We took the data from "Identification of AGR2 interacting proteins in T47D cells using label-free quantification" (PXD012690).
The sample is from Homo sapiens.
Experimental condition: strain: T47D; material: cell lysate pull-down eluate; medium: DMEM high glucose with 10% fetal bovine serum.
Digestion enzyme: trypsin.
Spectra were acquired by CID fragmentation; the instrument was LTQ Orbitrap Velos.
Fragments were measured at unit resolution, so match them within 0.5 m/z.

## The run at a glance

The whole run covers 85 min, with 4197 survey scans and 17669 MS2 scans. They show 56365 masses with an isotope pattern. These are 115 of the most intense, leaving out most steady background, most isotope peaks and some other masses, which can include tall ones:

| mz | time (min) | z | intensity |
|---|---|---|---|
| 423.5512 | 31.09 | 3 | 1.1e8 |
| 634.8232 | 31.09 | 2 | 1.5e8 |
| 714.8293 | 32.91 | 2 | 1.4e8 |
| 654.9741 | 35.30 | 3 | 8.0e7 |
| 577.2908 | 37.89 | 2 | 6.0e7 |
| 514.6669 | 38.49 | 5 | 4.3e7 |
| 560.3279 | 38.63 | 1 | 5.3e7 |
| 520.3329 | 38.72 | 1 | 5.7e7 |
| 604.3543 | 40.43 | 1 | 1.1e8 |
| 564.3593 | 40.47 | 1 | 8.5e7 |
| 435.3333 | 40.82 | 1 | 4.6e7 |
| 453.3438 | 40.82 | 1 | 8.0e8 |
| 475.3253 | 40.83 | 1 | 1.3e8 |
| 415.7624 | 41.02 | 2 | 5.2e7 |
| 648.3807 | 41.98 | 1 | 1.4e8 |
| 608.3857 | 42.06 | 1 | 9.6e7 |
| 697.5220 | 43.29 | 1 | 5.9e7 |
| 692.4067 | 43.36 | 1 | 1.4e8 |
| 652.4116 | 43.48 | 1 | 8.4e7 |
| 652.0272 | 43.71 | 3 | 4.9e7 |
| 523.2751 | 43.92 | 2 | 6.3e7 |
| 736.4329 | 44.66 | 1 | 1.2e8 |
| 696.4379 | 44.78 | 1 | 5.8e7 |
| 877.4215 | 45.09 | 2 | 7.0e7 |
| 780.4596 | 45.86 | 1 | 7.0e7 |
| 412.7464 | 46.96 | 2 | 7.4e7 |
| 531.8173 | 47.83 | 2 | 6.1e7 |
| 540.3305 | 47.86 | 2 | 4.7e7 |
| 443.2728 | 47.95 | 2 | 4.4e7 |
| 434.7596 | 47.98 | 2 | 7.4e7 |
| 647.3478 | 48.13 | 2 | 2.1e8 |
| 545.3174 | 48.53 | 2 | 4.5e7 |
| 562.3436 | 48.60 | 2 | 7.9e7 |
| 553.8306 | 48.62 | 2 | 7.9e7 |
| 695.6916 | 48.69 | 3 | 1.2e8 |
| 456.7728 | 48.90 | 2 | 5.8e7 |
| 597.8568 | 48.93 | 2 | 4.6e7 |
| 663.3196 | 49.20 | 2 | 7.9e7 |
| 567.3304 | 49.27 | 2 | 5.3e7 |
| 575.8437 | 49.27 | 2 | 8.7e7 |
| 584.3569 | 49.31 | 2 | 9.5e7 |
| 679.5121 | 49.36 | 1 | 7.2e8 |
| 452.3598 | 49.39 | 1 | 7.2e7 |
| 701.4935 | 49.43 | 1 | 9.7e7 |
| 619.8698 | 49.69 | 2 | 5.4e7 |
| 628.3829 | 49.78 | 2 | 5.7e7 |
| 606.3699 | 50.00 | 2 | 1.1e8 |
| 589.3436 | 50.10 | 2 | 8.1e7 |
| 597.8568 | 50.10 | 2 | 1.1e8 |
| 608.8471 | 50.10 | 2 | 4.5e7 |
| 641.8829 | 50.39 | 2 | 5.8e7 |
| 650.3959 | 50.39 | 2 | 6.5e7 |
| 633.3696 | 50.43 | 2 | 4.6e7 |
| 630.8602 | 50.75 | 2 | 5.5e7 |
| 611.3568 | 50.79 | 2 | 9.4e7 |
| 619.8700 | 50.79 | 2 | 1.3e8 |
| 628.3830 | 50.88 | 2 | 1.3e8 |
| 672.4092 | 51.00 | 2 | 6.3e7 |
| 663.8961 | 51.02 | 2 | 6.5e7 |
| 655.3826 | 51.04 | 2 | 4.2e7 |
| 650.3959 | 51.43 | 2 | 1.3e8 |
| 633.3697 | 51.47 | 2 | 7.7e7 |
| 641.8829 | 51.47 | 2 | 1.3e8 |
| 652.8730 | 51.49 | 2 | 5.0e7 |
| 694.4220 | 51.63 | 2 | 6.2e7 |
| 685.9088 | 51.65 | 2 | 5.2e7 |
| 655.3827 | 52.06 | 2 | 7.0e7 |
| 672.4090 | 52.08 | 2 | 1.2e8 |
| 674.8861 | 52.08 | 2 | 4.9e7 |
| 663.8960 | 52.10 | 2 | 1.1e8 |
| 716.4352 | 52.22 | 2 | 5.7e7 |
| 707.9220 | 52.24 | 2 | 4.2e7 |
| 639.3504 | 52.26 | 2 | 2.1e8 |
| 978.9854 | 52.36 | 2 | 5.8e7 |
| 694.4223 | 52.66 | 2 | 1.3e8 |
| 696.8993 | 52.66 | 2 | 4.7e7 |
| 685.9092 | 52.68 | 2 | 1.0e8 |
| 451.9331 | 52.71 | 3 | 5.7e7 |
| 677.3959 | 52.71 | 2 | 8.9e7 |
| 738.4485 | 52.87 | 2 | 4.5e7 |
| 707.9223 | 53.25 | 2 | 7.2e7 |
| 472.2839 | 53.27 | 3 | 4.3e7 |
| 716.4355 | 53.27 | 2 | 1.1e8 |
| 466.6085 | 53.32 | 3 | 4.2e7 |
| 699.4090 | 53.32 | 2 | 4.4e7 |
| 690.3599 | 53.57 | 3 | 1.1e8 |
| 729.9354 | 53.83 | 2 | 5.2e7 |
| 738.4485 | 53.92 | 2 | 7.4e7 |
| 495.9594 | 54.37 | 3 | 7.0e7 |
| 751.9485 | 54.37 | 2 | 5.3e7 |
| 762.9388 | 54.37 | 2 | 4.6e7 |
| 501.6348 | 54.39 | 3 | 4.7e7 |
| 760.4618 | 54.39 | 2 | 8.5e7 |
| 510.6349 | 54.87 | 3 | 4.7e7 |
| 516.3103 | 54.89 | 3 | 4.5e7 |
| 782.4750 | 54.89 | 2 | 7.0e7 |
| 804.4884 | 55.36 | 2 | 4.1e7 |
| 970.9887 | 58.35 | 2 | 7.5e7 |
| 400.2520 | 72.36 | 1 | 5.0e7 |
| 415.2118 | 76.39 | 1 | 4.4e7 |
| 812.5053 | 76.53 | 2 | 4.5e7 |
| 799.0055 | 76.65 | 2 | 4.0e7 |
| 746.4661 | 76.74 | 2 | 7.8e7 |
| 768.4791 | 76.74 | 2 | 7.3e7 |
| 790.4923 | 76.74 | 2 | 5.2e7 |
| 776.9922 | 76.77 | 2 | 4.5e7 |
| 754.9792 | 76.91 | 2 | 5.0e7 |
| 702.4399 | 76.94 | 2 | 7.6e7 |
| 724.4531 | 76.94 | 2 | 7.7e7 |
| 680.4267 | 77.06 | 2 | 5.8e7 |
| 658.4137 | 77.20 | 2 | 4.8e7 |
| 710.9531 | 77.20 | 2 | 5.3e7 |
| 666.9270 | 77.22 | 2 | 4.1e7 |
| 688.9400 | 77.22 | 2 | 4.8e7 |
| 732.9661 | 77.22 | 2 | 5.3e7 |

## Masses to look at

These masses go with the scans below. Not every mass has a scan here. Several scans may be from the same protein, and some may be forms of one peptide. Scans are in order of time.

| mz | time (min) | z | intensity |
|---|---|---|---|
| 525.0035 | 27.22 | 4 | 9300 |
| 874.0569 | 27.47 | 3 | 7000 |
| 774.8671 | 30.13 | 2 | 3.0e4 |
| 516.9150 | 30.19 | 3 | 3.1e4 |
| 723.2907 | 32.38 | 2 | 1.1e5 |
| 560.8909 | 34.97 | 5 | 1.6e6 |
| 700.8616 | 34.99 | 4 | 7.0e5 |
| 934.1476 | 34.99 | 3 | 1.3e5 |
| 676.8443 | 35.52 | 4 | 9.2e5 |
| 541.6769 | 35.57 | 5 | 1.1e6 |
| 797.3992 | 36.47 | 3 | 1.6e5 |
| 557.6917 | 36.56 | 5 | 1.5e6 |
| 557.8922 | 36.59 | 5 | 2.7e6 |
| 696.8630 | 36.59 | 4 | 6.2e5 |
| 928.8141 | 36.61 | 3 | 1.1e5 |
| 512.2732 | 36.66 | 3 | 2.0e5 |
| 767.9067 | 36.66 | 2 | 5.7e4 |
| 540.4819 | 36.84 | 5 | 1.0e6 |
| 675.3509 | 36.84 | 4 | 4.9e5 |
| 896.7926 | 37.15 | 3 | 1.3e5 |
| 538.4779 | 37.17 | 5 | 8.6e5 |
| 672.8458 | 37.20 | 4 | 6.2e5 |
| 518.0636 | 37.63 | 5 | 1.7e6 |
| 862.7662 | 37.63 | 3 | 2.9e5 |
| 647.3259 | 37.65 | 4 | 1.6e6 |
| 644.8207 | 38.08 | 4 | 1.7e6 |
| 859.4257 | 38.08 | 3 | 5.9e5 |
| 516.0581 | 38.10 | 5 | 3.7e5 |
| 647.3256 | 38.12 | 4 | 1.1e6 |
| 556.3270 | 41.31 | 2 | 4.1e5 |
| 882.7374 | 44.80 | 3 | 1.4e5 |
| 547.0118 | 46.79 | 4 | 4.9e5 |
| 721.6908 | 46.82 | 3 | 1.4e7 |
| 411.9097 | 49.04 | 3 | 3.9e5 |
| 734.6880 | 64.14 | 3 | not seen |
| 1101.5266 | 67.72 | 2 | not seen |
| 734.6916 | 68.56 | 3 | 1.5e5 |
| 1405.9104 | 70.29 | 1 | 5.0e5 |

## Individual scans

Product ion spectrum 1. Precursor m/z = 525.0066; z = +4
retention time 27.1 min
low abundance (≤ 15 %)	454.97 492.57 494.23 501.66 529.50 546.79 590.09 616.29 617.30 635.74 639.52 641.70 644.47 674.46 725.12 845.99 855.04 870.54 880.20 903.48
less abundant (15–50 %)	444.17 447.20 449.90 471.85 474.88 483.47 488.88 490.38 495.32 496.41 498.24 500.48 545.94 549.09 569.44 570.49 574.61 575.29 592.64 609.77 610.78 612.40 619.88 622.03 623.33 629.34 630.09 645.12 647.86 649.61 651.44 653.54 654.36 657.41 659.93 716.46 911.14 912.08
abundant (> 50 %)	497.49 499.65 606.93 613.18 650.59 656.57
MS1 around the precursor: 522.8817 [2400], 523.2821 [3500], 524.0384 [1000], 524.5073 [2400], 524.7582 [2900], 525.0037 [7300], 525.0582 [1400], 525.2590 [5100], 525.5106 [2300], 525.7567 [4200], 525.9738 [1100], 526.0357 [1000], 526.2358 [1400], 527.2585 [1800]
Assignments:
mz,ion
447.20,y4+
613.18,y11++
656.57,y12++ +S
870.54,y16++
Possible peptides:
- LENARLSSEM[Oxidation]NTSTVNSAR picked at isotope +1: 30%
Protein: Lamin-B1 (LMNB1, P20700), if the peptide is right

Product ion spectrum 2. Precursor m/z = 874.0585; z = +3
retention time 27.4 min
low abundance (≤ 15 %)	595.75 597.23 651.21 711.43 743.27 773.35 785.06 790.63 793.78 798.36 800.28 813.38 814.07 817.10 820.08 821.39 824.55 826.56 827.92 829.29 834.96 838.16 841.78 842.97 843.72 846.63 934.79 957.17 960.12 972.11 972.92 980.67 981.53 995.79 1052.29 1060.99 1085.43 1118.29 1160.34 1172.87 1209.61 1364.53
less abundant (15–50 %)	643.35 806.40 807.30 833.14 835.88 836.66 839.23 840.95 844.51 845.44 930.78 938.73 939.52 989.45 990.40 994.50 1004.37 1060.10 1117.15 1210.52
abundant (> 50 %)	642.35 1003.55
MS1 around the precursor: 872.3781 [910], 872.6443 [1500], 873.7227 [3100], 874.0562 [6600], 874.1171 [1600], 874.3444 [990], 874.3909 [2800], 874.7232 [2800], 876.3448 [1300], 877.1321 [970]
Assignments:
mz,ion
642.35,y6+
817.10,y15++
1003.55,y18++ +EED
1060.10,y19++ +L
1117.15,y20++ +N
1209.61,y22++ +GQ
989.45,b18++
994.50,y18-H2O++
597.23,b6-NH3+
651.21,y12++ or b12-H2O++
743.27,b7+ or y14++
643.35,y6+ iso1
Possible peptides:
- NSGQNLEEDM[Oxidation]GQSEQKADPPATEK picked at isotope +1: 90%
Protein: GrpE protein homolog 1, mitochondrial (GRPEL1, Q9HAV7)

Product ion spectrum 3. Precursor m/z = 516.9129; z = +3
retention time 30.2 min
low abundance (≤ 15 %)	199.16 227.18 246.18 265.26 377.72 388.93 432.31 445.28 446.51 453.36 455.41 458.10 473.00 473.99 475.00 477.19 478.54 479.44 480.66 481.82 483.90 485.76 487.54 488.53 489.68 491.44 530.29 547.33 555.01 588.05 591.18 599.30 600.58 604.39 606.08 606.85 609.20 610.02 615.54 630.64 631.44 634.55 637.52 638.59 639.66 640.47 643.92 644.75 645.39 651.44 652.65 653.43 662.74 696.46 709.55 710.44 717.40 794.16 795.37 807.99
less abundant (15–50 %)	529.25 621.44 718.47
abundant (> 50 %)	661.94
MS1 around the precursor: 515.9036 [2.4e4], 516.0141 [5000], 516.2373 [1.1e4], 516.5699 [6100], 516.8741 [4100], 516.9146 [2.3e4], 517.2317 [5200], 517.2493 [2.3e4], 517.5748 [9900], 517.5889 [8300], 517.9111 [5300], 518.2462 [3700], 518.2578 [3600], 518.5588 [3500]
Assignments:
mz,ion
246.18,y2+ +AR
432.31,y4+ +GE
529.25,y5+ +P
604.39,y11++
661.94,y12++ +D
718.47,y13++ +L
227.18,b2+ +IL
795.37,b7+
530.29,y5+ iso1
Possible peptides:
- ILDNTSEPQPGEAR with a sodium ion in place of a proton (+21.982 Da); the site is not settled: 90%
Protein: Carnitine O-palmitoyltransferase 1, liver isoform (CPT1A, P50416)

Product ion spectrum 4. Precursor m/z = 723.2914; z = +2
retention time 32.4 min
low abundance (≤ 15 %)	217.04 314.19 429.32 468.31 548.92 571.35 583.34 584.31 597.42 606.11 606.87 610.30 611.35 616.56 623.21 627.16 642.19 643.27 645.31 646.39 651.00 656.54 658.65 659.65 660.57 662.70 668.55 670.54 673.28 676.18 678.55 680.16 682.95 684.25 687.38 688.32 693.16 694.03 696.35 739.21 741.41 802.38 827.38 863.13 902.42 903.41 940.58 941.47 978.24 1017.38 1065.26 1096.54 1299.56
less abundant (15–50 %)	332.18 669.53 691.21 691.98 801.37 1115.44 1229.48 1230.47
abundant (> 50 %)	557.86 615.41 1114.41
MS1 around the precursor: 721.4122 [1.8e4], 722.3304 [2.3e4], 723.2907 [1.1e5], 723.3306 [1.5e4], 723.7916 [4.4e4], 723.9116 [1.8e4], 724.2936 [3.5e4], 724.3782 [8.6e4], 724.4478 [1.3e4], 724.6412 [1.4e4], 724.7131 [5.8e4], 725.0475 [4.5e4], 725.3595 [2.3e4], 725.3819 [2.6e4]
Assignments:
mz,ion
468.31,y4+
583.34,y5+ +D
801.37,y7+ +SM
902.42,y8+ +T
1017.38,y9+ +D
1114.41,y10+ +P
557.86,y10++
1229.48,y11+ +D
615.41,y11++
217.04,b2+ +SE
332.18,b3+ +D
429.32,b4+ +P
645.31,b6+ +DT
978.24,b9+ +SMD
1065.26,b10+ +S
1299.56,b12+ +YA
696.35,y6-H2O+
1096.54,y10-H2O+
548.92,y10-H2O++
314.19,b3-H2O+
627.16,b6-H2O+
584.31,y5+ iso1
646.39,b6+ iso1
802.38,y7+ iso1
903.41,y8+ iso1
1115.44,y10+ iso1
1230.47,y11+ iso1
Possible peptides:
- SEDPDTSMDSYAK: 99%
Protein: Carnitine O-palmitoyltransferase 1, liver isoform (CPT1A, P50416)

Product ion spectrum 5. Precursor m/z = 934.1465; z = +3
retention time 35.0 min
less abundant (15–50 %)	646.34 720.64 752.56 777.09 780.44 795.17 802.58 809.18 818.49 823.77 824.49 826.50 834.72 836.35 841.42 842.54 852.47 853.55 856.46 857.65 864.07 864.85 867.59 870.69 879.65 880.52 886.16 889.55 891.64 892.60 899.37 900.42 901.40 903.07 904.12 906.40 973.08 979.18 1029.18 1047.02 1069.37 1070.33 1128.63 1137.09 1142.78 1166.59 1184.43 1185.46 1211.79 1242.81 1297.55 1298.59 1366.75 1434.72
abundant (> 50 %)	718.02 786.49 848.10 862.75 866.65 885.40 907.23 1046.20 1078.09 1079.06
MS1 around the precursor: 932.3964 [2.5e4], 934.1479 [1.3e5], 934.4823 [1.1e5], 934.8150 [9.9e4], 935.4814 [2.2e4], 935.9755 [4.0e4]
Assignments:
mz,ion
780.44,y7+
1069.37,y9+ +EC[Carbamidomethyl]
1184.43,y10+ +D
1297.55,y11+ +L
1434.72,y12+ +H
718.02,y12++
786.49,y13++ +H
899.37,y15++ +II
973.08,y16++ +M[Oxidation]
1078.09,y18++ +PL
1242.81,y21++ +SNK
862.75,y22+++ +T
646.34,b6+
856.46,b8+ +PL
1366.75,b12+
809.18,b14++ +HL
866.65,b15++ +D
752.56,b13++ or b19+++
1070.33,y9+ iso1
1185.46,y10+ iso1
1298.59,y11+ iso1
Possible peptides:
- SKTSNKPLM[Oxidation]IIHHLDEC[Carbamidomethyl]PHSQALK: 99%
Protein: Anterior gradient protein 2 homolog (AGR2, O95994)

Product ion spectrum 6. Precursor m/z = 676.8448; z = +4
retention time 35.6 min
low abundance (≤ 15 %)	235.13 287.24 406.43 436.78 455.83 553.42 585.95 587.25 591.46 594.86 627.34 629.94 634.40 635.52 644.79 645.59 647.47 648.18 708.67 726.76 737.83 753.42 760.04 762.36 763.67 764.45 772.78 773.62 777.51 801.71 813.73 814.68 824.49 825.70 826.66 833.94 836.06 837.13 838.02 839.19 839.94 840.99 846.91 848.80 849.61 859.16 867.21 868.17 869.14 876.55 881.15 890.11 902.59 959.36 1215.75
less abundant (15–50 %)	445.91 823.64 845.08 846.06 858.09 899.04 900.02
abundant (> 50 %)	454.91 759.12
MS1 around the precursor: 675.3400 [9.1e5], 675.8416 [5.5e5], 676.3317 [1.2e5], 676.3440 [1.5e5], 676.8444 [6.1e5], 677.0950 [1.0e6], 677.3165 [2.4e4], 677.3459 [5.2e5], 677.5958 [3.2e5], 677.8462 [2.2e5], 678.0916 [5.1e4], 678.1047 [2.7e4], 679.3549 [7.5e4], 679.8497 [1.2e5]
Assignments:
mz,ion
587.25,y5+
406.43,y7++ +HS
454.91,y8++ +P
594.86,y10++ +EC[Trioxidation]
777.51,y13++ +HLD
902.59,y15++ +IH
759.12,b13++
823.64,b14++ +E
899.04,b15++ +C[Trioxidation]
1215.75,b21++
Possible peptides:
- TSNKPLM[Oxidation]IIHHLDEC[Trioxidation]PHSQALKK: 90%
Protein: Anterior gradient protein 2 homolog (AGR2, O95994)

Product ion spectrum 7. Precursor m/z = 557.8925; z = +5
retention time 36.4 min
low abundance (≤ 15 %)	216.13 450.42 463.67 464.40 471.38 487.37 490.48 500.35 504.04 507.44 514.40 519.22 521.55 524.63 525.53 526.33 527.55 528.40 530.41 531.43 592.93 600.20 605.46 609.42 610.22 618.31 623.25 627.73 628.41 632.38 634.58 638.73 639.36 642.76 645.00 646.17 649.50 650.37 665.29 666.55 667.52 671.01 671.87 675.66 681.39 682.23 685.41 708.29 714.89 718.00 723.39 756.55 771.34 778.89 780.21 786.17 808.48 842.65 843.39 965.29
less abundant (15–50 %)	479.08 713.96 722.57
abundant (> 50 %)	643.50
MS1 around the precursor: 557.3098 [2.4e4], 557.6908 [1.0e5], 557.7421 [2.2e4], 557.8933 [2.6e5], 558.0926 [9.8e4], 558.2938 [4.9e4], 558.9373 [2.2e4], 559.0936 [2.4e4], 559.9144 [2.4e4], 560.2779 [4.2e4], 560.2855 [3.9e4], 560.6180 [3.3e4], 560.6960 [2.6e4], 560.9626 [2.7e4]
Assignments:
mz,ion
649.50,y11++
718.00,y12++ +H
479.08,y12+++
643.50,y16+++
713.96,y18+++ +PL
216.13,b2+ +SK
Possible peptides:
- SKTSNKPLMIIHHLDEC[Carbamidomethyl]PHSQALK picked at isotope +1: 95%
Protein: Anterior gradient protein 2 homolog (AGR2, O95994)

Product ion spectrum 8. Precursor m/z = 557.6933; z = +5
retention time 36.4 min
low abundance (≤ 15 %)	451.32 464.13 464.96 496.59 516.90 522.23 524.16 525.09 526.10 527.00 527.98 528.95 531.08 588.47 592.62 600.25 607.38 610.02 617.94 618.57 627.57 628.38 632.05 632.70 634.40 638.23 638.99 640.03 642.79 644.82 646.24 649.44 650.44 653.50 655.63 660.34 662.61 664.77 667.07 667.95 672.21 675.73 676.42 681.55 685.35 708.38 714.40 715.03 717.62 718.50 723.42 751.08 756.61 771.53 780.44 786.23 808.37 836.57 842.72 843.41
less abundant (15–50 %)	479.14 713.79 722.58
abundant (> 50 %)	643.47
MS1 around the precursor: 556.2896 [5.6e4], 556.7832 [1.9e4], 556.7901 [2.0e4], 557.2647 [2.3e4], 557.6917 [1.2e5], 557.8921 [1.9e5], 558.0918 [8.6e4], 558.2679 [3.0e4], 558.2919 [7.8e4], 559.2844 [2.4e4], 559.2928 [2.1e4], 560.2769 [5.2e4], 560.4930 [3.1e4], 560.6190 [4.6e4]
Assignments:
mz,ion
780.44,y7+
649.44,y11++
479.14,y12+++ +H
643.47,y16+++
681.55,y17+++ +L
713.79,y18+++ +P
842.72,b22+++ or y14++
Possible peptides:
- SKTSNKPLMIIHHLDEC[Carbamidomethyl]PHSQALK: 90%
Protein: Anterior gradient protein 2 homolog (AGR2, O95994)

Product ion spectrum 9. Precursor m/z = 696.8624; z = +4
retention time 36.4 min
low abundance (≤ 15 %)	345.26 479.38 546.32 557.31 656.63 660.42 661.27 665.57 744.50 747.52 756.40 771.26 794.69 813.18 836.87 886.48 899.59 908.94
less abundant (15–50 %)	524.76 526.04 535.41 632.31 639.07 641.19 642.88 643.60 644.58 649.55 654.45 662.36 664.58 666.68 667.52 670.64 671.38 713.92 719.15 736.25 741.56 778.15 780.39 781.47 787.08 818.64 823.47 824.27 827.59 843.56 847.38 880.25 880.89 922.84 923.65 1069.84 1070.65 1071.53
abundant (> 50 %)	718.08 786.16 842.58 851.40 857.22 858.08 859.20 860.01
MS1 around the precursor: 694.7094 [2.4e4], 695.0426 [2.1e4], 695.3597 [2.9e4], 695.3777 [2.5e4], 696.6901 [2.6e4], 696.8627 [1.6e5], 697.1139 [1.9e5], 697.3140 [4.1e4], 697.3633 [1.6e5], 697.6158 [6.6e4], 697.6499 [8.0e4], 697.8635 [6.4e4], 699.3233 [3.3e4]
The same neutral mass as scan 8, at another charge and at about the same time. Recurring here: that scan's y7+, y11++ and y18+++.
Assignments:
mz,ion
546.32,y5+
780.39,y7+ +PH
535.41,y9++ +EC[Carbamidomethyl]
649.55,y11++ +LD
718.08,y12++ +H
786.16,y13++ +H
899.59,y15++ +II
713.92,y18+++ +PLM
857.22,y22+++
744.50,b13++
880.25,b23+++
842.58,b22+++ or y14++
Possible peptides:
- SKTSNKPLMIIHHLDEC[Carbamidomethyl]PHSQALK: 99%
Protein: Anterior gradient protein 2 homolog (AGR2, O95994)

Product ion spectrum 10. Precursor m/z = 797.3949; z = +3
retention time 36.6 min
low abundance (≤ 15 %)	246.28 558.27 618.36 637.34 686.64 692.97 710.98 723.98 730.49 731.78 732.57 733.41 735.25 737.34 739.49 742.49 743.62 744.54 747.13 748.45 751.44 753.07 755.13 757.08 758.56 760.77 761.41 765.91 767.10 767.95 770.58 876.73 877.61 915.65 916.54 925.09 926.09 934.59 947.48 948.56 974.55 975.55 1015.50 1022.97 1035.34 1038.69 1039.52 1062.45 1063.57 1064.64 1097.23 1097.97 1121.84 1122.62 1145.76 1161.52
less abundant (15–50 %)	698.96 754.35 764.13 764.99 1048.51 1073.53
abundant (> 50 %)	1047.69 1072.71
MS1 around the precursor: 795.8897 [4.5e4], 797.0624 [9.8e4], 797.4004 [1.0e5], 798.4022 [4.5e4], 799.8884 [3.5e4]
Assignments:
mz,ion
618.36,y5+
947.48,y8+ +AEE
1062.45,y9+ +D
1161.52,y10+ +V
731.78,y13++ +TAQ[Deamidated]
1047.69,y18++
698.96,y18+++
1097.23,y19++ +V
1015.50,b18++
1072.71,b19++ +D
948.56,y8+ iso1
1063.57,y9+ iso1
Possible peptides:
- VPVPEDKYTAQ[Deamidated]VDAEEKEDVK: 75%
- VPVPEDKYTAQVDAEEKEDVK picked at isotope +1: 20%
Either deamidation, or the instrument picked a heavier isotope.
Protein: ATP synthase peripheral stalk subunit d, mitochondrial (ATP5PD, O75947)

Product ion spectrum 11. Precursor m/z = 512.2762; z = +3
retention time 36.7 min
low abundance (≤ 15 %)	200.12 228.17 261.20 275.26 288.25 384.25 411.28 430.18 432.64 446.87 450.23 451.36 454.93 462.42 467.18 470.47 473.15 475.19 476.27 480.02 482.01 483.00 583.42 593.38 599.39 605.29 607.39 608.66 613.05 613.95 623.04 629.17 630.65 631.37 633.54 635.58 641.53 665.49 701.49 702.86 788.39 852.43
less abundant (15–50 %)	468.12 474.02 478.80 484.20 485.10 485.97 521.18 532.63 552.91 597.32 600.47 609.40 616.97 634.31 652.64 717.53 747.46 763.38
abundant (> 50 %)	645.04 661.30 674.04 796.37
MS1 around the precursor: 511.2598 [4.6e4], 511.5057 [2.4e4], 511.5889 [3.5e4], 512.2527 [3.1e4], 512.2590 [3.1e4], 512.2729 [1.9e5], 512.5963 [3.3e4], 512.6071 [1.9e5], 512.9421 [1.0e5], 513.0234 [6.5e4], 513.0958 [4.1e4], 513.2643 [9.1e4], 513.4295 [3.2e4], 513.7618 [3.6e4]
Assignments:
mz,ion
384.25,y3+ +HLD
521.18,y4+ +H
634.31,y5+ +I
747.46,y6+ +I
552.91,y9++ +PLM[Oxidation]
616.97,y10++ +K
674.04,y11++ +N
717.53,y12++ +S
788.39,b7+
451.36,b8++ +I
645.04,b11++ +IHH
701.49,b12++ +L
Possible peptides:
- TSNKPLM[Oxidation]IIHHLD: 99%
Protein: Anterior gradient protein 2 homolog (AGR2, O95994)

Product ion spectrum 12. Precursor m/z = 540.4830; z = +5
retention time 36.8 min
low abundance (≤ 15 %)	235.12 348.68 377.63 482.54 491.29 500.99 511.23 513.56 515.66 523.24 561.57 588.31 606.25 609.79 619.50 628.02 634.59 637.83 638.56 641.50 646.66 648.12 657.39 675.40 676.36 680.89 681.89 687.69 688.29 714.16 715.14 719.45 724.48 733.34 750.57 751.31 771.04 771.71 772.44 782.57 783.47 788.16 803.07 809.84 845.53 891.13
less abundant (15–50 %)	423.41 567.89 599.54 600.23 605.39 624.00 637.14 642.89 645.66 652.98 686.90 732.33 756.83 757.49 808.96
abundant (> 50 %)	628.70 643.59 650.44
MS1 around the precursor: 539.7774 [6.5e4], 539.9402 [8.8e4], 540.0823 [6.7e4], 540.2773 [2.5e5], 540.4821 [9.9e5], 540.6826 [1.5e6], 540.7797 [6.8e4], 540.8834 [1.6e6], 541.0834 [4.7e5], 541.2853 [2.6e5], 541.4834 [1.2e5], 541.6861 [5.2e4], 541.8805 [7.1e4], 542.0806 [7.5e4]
Assignments:
mz,ion
588.31,y5+
675.40,y6+ +S
714.16,y12++
782.57,y13++ +H
567.89,y14+++ +H
605.39,y15+++ +I
686.90,y17+++ +MI
756.83,y19+++ +PL
641.50,b6+
772.44,b7+ +M
637.14,b11++
808.96,b21+++
511.23,b5-NH3+
628.02,b11-H2O++
657.39,y11++ or y6-H2O+
676.36,y6+ iso1
Possible peptides:
- TSNKPLMIIHHLDEC[Carbamidomethyl]PHSQ[Deamidated]ALKK: 85%
Protein: Anterior gradient protein 2 homolog (AGR2, O95994)

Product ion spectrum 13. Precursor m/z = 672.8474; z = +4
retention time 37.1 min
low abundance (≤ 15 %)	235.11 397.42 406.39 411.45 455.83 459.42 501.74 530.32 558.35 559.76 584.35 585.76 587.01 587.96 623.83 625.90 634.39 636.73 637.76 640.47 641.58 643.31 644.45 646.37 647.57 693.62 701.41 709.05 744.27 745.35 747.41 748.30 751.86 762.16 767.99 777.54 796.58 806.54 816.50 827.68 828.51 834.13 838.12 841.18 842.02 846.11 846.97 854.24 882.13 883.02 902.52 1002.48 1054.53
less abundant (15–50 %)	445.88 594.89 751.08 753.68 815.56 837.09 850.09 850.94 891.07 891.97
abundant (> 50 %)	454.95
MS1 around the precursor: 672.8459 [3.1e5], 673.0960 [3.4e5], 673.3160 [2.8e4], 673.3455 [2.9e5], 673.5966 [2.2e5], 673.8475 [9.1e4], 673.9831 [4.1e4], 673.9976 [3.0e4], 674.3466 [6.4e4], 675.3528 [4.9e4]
Compared with scan 6, this peptide measures about 15.99 Da lighter. Recurring here: scan 6's y7++, y8++, y10++, y13++ and y15++. Moved by the same mass, divided by the ion's charge: scan 6's b13++ to 751.08, b14++ to 815.56, b15++ to 891.07.
Assignments:
mz,ion
459.42,y4+
406.39,y7++ +HSQ
454.95,y8++ +P
594.89,y10++ +EC[Trioxidation]
709.05,y12++ +LD
777.54,y13++ +H
846.11,y14++ +H
902.52,y15++ +I
753.68,y19+++
693.62,b12++
751.08,b13++ +D
815.56,b14++ +E
891.07,b15++ +C[Trioxidation]
767.99,b20+++
837.09,y14-H2O++
882.13,b15-H2O++
Possible peptides:
- TSNKPLMIIHHLDEC[Trioxidation]PHSQALKK: 90%
Protein: Anterior gradient protein 2 homolog (AGR2, O95994)

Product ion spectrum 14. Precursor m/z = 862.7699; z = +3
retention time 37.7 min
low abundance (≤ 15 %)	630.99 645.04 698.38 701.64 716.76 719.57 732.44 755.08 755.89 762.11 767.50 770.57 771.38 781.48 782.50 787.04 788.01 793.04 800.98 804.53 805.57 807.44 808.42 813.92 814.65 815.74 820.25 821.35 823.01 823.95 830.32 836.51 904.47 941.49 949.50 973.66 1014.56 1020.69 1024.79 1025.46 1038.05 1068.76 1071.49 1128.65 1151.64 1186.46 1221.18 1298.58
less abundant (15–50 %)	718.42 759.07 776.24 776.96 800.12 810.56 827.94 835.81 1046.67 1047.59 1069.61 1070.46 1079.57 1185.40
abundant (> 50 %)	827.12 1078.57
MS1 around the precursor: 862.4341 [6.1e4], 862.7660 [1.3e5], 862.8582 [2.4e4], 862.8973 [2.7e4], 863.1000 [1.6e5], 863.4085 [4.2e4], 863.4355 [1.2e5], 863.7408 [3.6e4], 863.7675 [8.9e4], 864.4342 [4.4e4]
Compared with scan 5, the neutral mass is about 214.13 Da lighter. Recurring here: that scan's y12++ and y18++. Moved by the same mass, divided by the ion's charge: that scan's b14++ to 701.64 (b12++ here).
Assignments:
mz,ion
781.48,y7+
941.49,y8+ +C[Carbamidomethyl]
1070.46,y9+ +E
1185.40,y10+ +D
1298.58,y11+ +L
718.42,y12++ +H
787.04,y13++ +H
973.66,y16++ +M[Oxidation]II
1078.57,y18++ +PL
1014.56,b9+
1151.64,b10+ +H
645.04,b11++ +H
701.64,b12++ +L
759.07,b13++ +D
1020.69,b17++
1128.65,b19++ +SQ[Deamidated]
1071.49,y9+ iso1
1186.46,y10+ iso1
Possible peptides:
- TSNKPLM[Oxidation]IIHHLDEC[Carbamidomethyl]PHSQ[Deamidated]ALK: 90%
Protein: Anterior gradient protein 2 homolog (AGR2, O95994)

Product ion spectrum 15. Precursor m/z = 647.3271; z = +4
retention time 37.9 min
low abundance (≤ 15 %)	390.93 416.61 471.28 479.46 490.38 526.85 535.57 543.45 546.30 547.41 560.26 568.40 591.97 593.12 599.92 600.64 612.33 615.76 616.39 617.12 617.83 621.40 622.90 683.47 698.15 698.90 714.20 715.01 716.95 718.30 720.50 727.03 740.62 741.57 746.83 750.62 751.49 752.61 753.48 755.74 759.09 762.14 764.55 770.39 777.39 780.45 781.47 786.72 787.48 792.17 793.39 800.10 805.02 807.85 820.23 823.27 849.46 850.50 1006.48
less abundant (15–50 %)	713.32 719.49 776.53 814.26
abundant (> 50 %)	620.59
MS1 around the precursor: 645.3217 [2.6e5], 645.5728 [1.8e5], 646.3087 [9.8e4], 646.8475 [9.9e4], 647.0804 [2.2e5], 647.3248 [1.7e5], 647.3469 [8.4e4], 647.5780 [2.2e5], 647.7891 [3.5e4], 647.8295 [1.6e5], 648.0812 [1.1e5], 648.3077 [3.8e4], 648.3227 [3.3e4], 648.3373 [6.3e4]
Same neutral mass as scan 14, at another charge and at about the same time. The peaks in common include that scan's b13++, y7+, y12++ and y13++.
Assignments:
mz,ion
781.47,y7+
718.30,y12++
786.72,y13++ +H
719.49,y18+++
759.09,b13++
776.53,b20+++
814.26,b21+++ or b14-H2O++
Possible peptides:
- TSNKPLM[Oxidation]IIHHLDEC[Carbamidomethyl]PHSQ[Deamidated]ALK: 65%
- TSNKPLM[Oxidation]IIHHLDEC[Carbamidomethyl]PHSQALK picked at isotope +1: 15%
Either deamidation, or the instrument picked a heavier isotope.
Protein: Anterior gradient protein 2 homolog (AGR2, O95994)

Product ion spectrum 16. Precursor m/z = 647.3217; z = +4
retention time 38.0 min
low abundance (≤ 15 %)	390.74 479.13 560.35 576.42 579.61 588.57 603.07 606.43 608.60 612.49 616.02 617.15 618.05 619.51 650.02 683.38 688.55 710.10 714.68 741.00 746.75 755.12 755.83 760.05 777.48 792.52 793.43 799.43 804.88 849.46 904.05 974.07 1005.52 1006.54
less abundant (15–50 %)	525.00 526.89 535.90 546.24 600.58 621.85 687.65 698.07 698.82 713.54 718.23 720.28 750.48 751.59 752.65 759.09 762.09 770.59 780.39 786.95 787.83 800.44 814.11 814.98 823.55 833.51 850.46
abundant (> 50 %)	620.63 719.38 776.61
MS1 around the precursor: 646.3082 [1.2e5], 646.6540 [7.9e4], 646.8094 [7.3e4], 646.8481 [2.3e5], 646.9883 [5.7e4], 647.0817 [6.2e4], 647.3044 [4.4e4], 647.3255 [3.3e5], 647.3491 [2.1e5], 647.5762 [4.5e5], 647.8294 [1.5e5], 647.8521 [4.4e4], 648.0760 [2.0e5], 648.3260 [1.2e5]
Assignments:
mz,ion
546.24,y5+
683.38,y6+ +H
780.39,y7+ +P
719.38,y18+++
576.42,b10++
759.09,b13++ +HLD
823.55,b14++ +E
Possible peptides:
- TSNKPLM[Oxidation]IIHHLDEC[Carbamidomethyl]PHSQALK picked at isotope +1: 35%
- TSN[Deamidated]KPLM[Oxidation]IIHHLDEC[Carbamidomethyl]PHSQALK: 10%
Protein: Anterior gradient protein 2 homolog (AGR2, O95994), if the peptide is right

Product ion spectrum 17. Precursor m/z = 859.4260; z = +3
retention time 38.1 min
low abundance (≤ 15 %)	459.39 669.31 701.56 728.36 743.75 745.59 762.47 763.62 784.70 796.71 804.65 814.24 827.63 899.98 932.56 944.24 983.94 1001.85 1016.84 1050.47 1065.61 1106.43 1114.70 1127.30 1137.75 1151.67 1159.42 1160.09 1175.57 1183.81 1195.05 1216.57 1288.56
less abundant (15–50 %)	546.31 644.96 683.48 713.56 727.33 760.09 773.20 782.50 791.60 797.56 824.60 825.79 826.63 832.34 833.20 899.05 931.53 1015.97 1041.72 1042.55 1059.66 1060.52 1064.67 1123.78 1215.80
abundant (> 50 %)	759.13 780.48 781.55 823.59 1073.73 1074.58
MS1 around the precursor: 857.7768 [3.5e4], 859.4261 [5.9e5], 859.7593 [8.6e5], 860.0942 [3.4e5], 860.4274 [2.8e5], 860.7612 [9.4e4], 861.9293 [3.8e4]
Relative to scan 6, the neutral mass is about 128.09 Da lighter. Shared peaks include that scan's b13++, b14++, b15++ and b21++. Moved by the same mass, divided by the ion's charge: scan 6's y5+ to 459.39 (y4+ here), y13++ to 713.56 (y12++ here).
Assignments:
mz,ion
459.39,y4+
546.31,y5+ +S
683.48,y6+ +H
780.48,y7+ +P
931.53,y8+ +C[Trioxidation]
1175.57,y10+ +DE
713.56,y12++ +HL
1073.73,y18++
1137.75,y19++ +K
1151.67,b10+
701.56,b12++ +HL
759.13,b13++ +D
823.59,b14++ +E
899.05,b15++ +C[Trioxidation]
1059.66,b18++ +PHS
1123.78,b19++ +Q
1159.42,b20++ +A
1215.80,b21++ +L
762.47,y7-H2O+
644.96,y11++ or b11++
1288.56,y11+ or b11+
781.55,y7+ iso1
932.56,y8+ iso1
Possible peptides:
- TSNKPLM[Oxidation]IIHHLDEC[Trioxidation]PHSQALK: 90%
Protein: Anterior gradient protein 2 homolog (AGR2, O95994)

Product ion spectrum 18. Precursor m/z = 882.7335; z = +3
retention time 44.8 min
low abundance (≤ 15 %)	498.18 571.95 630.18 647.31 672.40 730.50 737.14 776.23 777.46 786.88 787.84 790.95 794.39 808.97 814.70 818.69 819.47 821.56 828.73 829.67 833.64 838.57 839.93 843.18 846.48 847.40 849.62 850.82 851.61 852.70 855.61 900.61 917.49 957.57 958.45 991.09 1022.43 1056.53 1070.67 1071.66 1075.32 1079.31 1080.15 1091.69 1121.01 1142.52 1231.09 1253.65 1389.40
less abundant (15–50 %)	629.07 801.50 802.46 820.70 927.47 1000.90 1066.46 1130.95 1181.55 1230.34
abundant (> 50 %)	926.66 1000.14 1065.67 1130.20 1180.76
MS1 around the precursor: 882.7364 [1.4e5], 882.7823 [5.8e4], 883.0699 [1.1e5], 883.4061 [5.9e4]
Assignments:
mz,ion
917.49,y9+
1142.52,y11+ +PK
571.95,y11++
629.07,y12++ +N
672.40,y13++ +S
737.14,y14++ +E
801.50,y15++ +E
926.66,y17++ +SY
1000.14,y18++ +F
1065.67,y19++ +M
1130.20,y20++ +E
1180.76,y21++ +T
1230.34,y22++ +V
820.70,y22+++
647.31,b6+
794.39,b7+ +F
1091.69,b20++
498.18,b5-H2O+
776.23,b7-H2O+
Possible peptides:
- GEVTEMFSYEESNPKDPAAVTESK picked at isotope +1: 85%
Protein: Signal peptide peptidase (HM13, Q8TCT9)

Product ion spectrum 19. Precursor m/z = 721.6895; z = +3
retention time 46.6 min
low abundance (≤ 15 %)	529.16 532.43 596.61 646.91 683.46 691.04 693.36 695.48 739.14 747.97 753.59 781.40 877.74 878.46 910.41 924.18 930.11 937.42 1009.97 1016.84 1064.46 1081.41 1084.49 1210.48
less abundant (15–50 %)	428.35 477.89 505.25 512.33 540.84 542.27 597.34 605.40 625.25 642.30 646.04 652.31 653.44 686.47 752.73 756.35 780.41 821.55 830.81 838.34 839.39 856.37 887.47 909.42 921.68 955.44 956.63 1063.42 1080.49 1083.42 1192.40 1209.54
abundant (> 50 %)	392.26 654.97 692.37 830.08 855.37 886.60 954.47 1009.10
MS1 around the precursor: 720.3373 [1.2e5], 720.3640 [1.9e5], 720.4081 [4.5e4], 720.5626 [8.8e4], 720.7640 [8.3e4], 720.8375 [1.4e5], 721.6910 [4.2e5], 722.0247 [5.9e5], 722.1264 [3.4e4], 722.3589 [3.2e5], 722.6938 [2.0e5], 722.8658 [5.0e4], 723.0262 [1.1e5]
Assignments:
mz,ion
392.26,y4+
505.25,y5+ +I
652.31,y6+ +F
780.41,y7+ +Q
909.42,y8+ +E
1080.49,y10+ +GN
540.84,y10++
1209.54,y11+ +E
605.40,y11++
654.97,y12++ +V
529.16,b5+
642.30,b6+ +I
855.37,b8+ +NV
954.47,b9+ +V
1083.42,b10+ +E
542.27,b10++
692.37,b13++ +GNE
830.08,b15++ +QF
886.60,b16++ +I
930.11,b17++ +S
1009.10,b19++ +AS
625.25,b6-NH3+
838.34,b8-NH3+
937.42,b9-NH3+
683.46,b13-H2O++
756.35,b7+ or b14++
653.44,y6+ iso1
781.40,y7+ iso1
839.39,b8-NH3+ iso1
856.37,b8+ iso1
910.41,y8+ iso1
955.44,b9+ iso1
1081.41,y10+ iso1
1084.49,b10+ iso1
1210.48,y11+ iso1
Possible peptides:
- LGEDNINVVEGNEQFISASK: 99%
Protein: Serine protease 1 (PRSS1, P00760, Bos taurus), a common contaminant

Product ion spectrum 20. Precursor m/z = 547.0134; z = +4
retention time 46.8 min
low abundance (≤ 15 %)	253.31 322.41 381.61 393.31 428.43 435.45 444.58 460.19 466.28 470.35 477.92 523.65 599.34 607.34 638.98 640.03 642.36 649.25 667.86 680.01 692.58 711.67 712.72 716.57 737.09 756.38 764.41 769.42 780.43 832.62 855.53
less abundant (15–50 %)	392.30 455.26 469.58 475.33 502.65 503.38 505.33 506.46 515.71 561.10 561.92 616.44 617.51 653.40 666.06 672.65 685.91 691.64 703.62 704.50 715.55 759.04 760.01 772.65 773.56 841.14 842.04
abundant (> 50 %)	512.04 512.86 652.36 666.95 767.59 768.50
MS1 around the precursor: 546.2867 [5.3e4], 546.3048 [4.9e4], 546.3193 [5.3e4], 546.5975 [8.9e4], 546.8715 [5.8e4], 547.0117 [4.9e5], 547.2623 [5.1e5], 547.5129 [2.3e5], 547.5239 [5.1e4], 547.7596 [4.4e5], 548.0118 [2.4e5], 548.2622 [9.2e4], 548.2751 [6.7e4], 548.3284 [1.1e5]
Relative to scan 19, the neutral mass is about 21.98 Da heavier. The peaks in common include scan 19's b6+, b8+, y4+, y5+, y6+ and y7+. Shifted by that mass, divided by the ion's charge: that scan's b13++ to 703.62, b15++ to 841.14, y11++ to 616.44, y12++ to 666.06.
Assignments:
mz,ion
392.30,y4+
505.33,y5+ +I
253.31,y5++
652.36,y6+ +F
780.43,y7+ +Q
616.44,y11++
666.06,y12++ +V
715.55,y13++ +V
772.65,y14++ +N
642.36,b6+
756.38,b7+ +N
855.53,b8+ +V
703.62,b13++
767.59,b14++ +Q
841.14,b15++ +F
393.31,y4+ iso1
653.40,y6+ iso1
Possible peptides:
- LGEDNINVVEGNEQFISASK with a sodium ion in place of a proton (+21.982 Da) (unlocalised): 90%
Protein: Serine protease 1 (PRSS1, P00760, Bos taurus), a common contaminant

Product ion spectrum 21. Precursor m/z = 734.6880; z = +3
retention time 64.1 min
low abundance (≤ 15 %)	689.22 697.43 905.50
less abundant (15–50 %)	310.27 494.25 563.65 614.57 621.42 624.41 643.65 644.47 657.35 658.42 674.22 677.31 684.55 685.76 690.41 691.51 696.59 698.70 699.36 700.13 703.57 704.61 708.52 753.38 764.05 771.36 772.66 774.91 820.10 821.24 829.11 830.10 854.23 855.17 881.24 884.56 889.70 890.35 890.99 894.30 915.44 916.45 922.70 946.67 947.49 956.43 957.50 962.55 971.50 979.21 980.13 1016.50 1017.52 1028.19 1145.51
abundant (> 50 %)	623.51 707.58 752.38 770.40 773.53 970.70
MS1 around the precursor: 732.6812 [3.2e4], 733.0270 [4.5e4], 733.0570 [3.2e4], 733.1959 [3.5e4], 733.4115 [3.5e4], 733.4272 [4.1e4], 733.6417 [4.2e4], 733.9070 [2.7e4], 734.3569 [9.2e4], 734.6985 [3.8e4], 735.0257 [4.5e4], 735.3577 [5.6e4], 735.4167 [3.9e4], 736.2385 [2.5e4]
Assignments:
mz,ion
310.27,y2+ +YK
494.25,y4+ +AL
752.38,y6+ +EE
915.44,y7+ +Y
1016.50,y8+ +T
1145.51,y9+ +Q[Deamidated]
773.53,y12++ +IWT
830.10,y13++ +L
894.30,y14++ +Q
980.13,y16++ +GD
657.35,b6+
770.40,b7+ +I
956.43,b8+ +W
644.47,b11++ +TQ[Deamidated]T
890.35,b15++
623.51,y5+ or y10++
658.42,b6+ iso1
753.38,y6+ iso1
771.36,b7+ iso1
916.45,y7+ iso1
957.50,b8+ iso1
1017.52,y8+ iso1
Possible peptides:
- GWGDQLIWTQ[Deamidated]TYEEALYK: 80%
- GWGDQLIWTQTYEEALYK picked at isotope +1: 15%
Either deamidation, or the instrument picked a heavier isotope.
Protein: Anterior gradient protein 2 homolog (AGR2, O95994)

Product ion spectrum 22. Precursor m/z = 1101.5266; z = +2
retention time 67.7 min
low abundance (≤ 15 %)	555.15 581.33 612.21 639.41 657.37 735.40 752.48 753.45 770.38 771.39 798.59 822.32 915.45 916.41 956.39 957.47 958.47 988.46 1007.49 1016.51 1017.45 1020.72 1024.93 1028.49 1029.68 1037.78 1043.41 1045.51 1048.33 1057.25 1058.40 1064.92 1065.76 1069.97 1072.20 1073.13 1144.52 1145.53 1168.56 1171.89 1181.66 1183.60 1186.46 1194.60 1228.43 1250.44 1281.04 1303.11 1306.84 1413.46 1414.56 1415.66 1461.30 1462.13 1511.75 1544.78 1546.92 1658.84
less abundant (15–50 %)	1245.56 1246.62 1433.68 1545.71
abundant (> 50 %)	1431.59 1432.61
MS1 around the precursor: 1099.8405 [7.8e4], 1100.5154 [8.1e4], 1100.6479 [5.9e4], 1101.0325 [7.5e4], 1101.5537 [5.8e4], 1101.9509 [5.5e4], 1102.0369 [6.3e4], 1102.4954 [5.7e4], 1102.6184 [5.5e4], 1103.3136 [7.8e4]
Assignments:
mz,ion
915.45,y7+
1016.51,y8+ +T
1145.53,y9+ +Q[Deamidated]
1246.62,y10+ +T
1432.61,y11+ +W
1545.71,y12+ +I
1658.84,y13+ +L
657.37,b6+
770.38,b7+ +I
956.39,b8+ +W
1186.46,b10+ +TQ[Deamidated]
735.40,y6-NH3+
1415.66,y11-NH3+
639.41,b6-H2O+
1168.56,b10-H2O+
752.48,y6+ or b7-H2O+
771.39,b7+ iso1
957.47,b8+ iso1
1017.45,y8+ iso1
Possible peptides:
- GWGDQLIWTQ[Deamidated]TYEEALYK: 90%
Protein: Anterior gradient protein 2 homolog (AGR2, O95994)

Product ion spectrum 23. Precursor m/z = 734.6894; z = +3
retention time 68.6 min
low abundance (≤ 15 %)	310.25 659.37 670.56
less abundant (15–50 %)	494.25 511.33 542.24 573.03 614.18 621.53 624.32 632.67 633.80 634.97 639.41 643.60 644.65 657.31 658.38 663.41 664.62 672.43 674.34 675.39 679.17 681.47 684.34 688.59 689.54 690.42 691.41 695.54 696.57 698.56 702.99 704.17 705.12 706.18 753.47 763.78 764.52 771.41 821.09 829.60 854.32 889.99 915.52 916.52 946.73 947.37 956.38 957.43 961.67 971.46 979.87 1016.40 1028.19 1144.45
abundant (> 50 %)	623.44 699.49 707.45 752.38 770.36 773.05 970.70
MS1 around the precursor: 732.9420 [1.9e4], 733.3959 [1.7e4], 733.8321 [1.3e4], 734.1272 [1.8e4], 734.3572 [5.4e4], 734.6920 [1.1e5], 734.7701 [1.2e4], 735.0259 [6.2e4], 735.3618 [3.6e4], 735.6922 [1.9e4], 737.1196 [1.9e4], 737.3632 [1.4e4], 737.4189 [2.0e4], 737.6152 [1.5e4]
Assignments:
mz,ion
310.25,y2+ +YK
494.25,y4+ +AL
752.38,y6+ +EE
915.52,y7+ +Y
1016.40,y8+ +T
1144.45,y9+ +Q
573.03,y9++
773.05,y12++ +IWT
829.60,y13++ +L
979.87,y16++ +GDQ
657.31,b6+
770.36,b7+ +I
956.38,b8+ +W
854.32,b14++
889.99,b15++ +A
946.73,b16++ +L
1028.19,b17++ +Y
634.97,b11-H2O++
623.44,y5+ or y10++
753.47,y6+ iso1
771.41,b7+ iso1
916.52,y7+ iso1
957.43,b8+ iso1
Possible peptides:
- GWGDQLIWTQTYEEALYK picked at isotope +1: 90%
Protein: Anterior gradient protein 2 homolog (AGR2, O95994)

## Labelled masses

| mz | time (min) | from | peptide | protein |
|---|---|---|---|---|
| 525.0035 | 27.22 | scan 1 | LENARLSSEM[Oxidation]NTSTVNSAR picked at isotope +1 (only a guess) | LMNB1, if the peptide is right |
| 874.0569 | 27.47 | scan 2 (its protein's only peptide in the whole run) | NSGQNLEEDM[Oxidation]GQSEQKADPPATEK picked at isotope +1 | GRPEL1 (rests on one peptide) |
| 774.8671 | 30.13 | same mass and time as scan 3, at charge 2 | ILDNTSEPQPGEAR, carrying a sodium ion in place of a proton (+21.982 Da) at an undetermined site | CPT1A |
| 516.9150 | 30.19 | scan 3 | ILDNTSEPQPGEAR with a sodium ion in place of a proton (+21.982 Da) (unlocalised) | CPT1A |
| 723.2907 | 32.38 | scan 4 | SEDPDTSMDSYAK | CPT1A |
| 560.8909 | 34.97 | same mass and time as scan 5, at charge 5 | SKTSNKPLM[Oxidation]IIHHLDEC[Carbamidomethyl]PHSQALK | AGR2 |
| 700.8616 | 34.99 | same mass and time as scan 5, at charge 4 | SKTSNKPLM[Oxidation]IIHHLDEC[Carbamidomethyl]PHSQALK | AGR2 |
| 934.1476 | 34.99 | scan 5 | SKTSNKPLM[Oxidation]IIHHLDEC[Carbamidomethyl]PHSQALK | AGR2 |
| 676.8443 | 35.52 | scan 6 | TSNKPLM[Oxidation]IIHHLDEC[Trioxidation]PHSQALKK | AGR2 |
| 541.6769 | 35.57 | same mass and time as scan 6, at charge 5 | TSNKPLM[Oxidation]IIHHLDEC[Trioxidation]PHSQALKK | AGR2 |
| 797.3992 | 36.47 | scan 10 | VPVPEDKYTAQ[Deamidated]VDAEEKEDVK (uncertain) | ATP5PD |
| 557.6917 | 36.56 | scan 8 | SKTSNKPLMIIHHLDEC[Carbamidomethyl]PHSQALK | AGR2 |
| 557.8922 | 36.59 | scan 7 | SKTSNKPLMIIHHLDEC[Carbamidomethyl]PHSQALK picked at isotope +1 | AGR2 |
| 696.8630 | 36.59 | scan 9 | SKTSNKPLMIIHHLDEC[Carbamidomethyl]PHSQALK | AGR2 |
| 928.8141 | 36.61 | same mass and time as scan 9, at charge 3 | SKTSNKPLMIIHHLDEC[Carbamidomethyl]PHSQALK | AGR2 |
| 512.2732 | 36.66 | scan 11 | TSNKPLM[Oxidation]IIHHLD | AGR2 |
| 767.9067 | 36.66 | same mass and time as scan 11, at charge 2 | TSNKPLM[Oxidation]IIHHLD | AGR2 |
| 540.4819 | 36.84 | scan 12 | TSNKPLMIIHHLDEC[Carbamidomethyl]PHSQ[Deamidated]ALKK | AGR2 |
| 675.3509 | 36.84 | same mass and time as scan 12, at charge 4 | TSNKPLMIIHHLDEC[Carbamidomethyl]PHSQ[Deamidated]ALKK | AGR2 |
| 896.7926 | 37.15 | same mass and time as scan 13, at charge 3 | TSNKPLMIIHHLDEC[Trioxidation]PHSQALKK | AGR2 |
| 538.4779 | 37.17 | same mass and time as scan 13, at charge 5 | TSNKPLMIIHHLDEC[Trioxidation]PHSQALKK | AGR2 |
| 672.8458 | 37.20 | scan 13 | TSNKPLMIIHHLDEC[Trioxidation]PHSQALKK | AGR2 |
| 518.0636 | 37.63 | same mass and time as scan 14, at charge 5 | TSNKPLM[Oxidation]IIHHLDEC[Carbamidomethyl]PHSQ[Deamidated]ALK | AGR2 |
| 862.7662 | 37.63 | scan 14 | TSNKPLM[Oxidation]IIHHLDEC[Carbamidomethyl]PHSQ[Deamidated]ALK | AGR2 |
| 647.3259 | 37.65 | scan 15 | TSNKPLM[Oxidation]IIHHLDEC[Carbamidomethyl]PHSQ[Deamidated]ALK (uncertain) | AGR2 |
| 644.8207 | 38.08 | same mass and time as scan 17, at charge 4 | TSNKPLM[Oxidation]IIHHLDEC[Trioxidation]PHSQALK | AGR2 |
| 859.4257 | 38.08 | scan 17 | TSNKPLM[Oxidation]IIHHLDEC[Trioxidation]PHSQALK | AGR2 |
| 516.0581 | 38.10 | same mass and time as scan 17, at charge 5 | TSNKPLM[Oxidation]IIHHLDEC[Trioxidation]PHSQALK | AGR2 |
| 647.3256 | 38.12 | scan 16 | TSNKPLM[Oxidation]IIHHLDEC[Carbamidomethyl]PHSQALK picked at isotope +1 (only a guess) | AGR2, if the peptide is right |
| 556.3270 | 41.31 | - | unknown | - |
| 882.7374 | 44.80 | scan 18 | GEVTEMFSYEESNPKDPAAVTESK picked at isotope +1 | HM13 |
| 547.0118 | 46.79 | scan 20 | LGEDNINVVEGNEQFISASK, carrying a sodium ion in place of a proton (+21.982 Da) at an undetermined site | PRSS1 of Bos taurus, a contaminant |
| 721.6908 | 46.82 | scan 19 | LGEDNINVVEGNEQFISASK | PRSS1 of Bos taurus, a contaminant |
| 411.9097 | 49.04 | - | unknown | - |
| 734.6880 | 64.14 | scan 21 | GWGDQLIWTQ[Deamidated]TYEEALYK (uncertain) | AGR2 |
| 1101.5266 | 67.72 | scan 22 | GWGDQLIWTQ[Deamidated]TYEEALYK | AGR2 |
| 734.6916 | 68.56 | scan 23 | GWGDQLIWTQTYEEALYK picked at isotope +1 | AGR2 |
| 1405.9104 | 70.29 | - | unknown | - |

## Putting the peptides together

- Scans 3 and 4: 2 peptides of Carnitine O-palmitoyltransferase 1, liver isoform (CPT1A, P50416). These scans cover residues 366-379 and 429-441 of its 773 residues.
- Scans 5, 6, 7, 8, 9, 11, 12, 13, 14, 15, 17, 21, 22 and 23: 5 peptides of Anterior gradient protein 2 homolog (AGR2, O95994). These scans cover residues 47-89 of its 175 residues. Scan 16 may belong here too.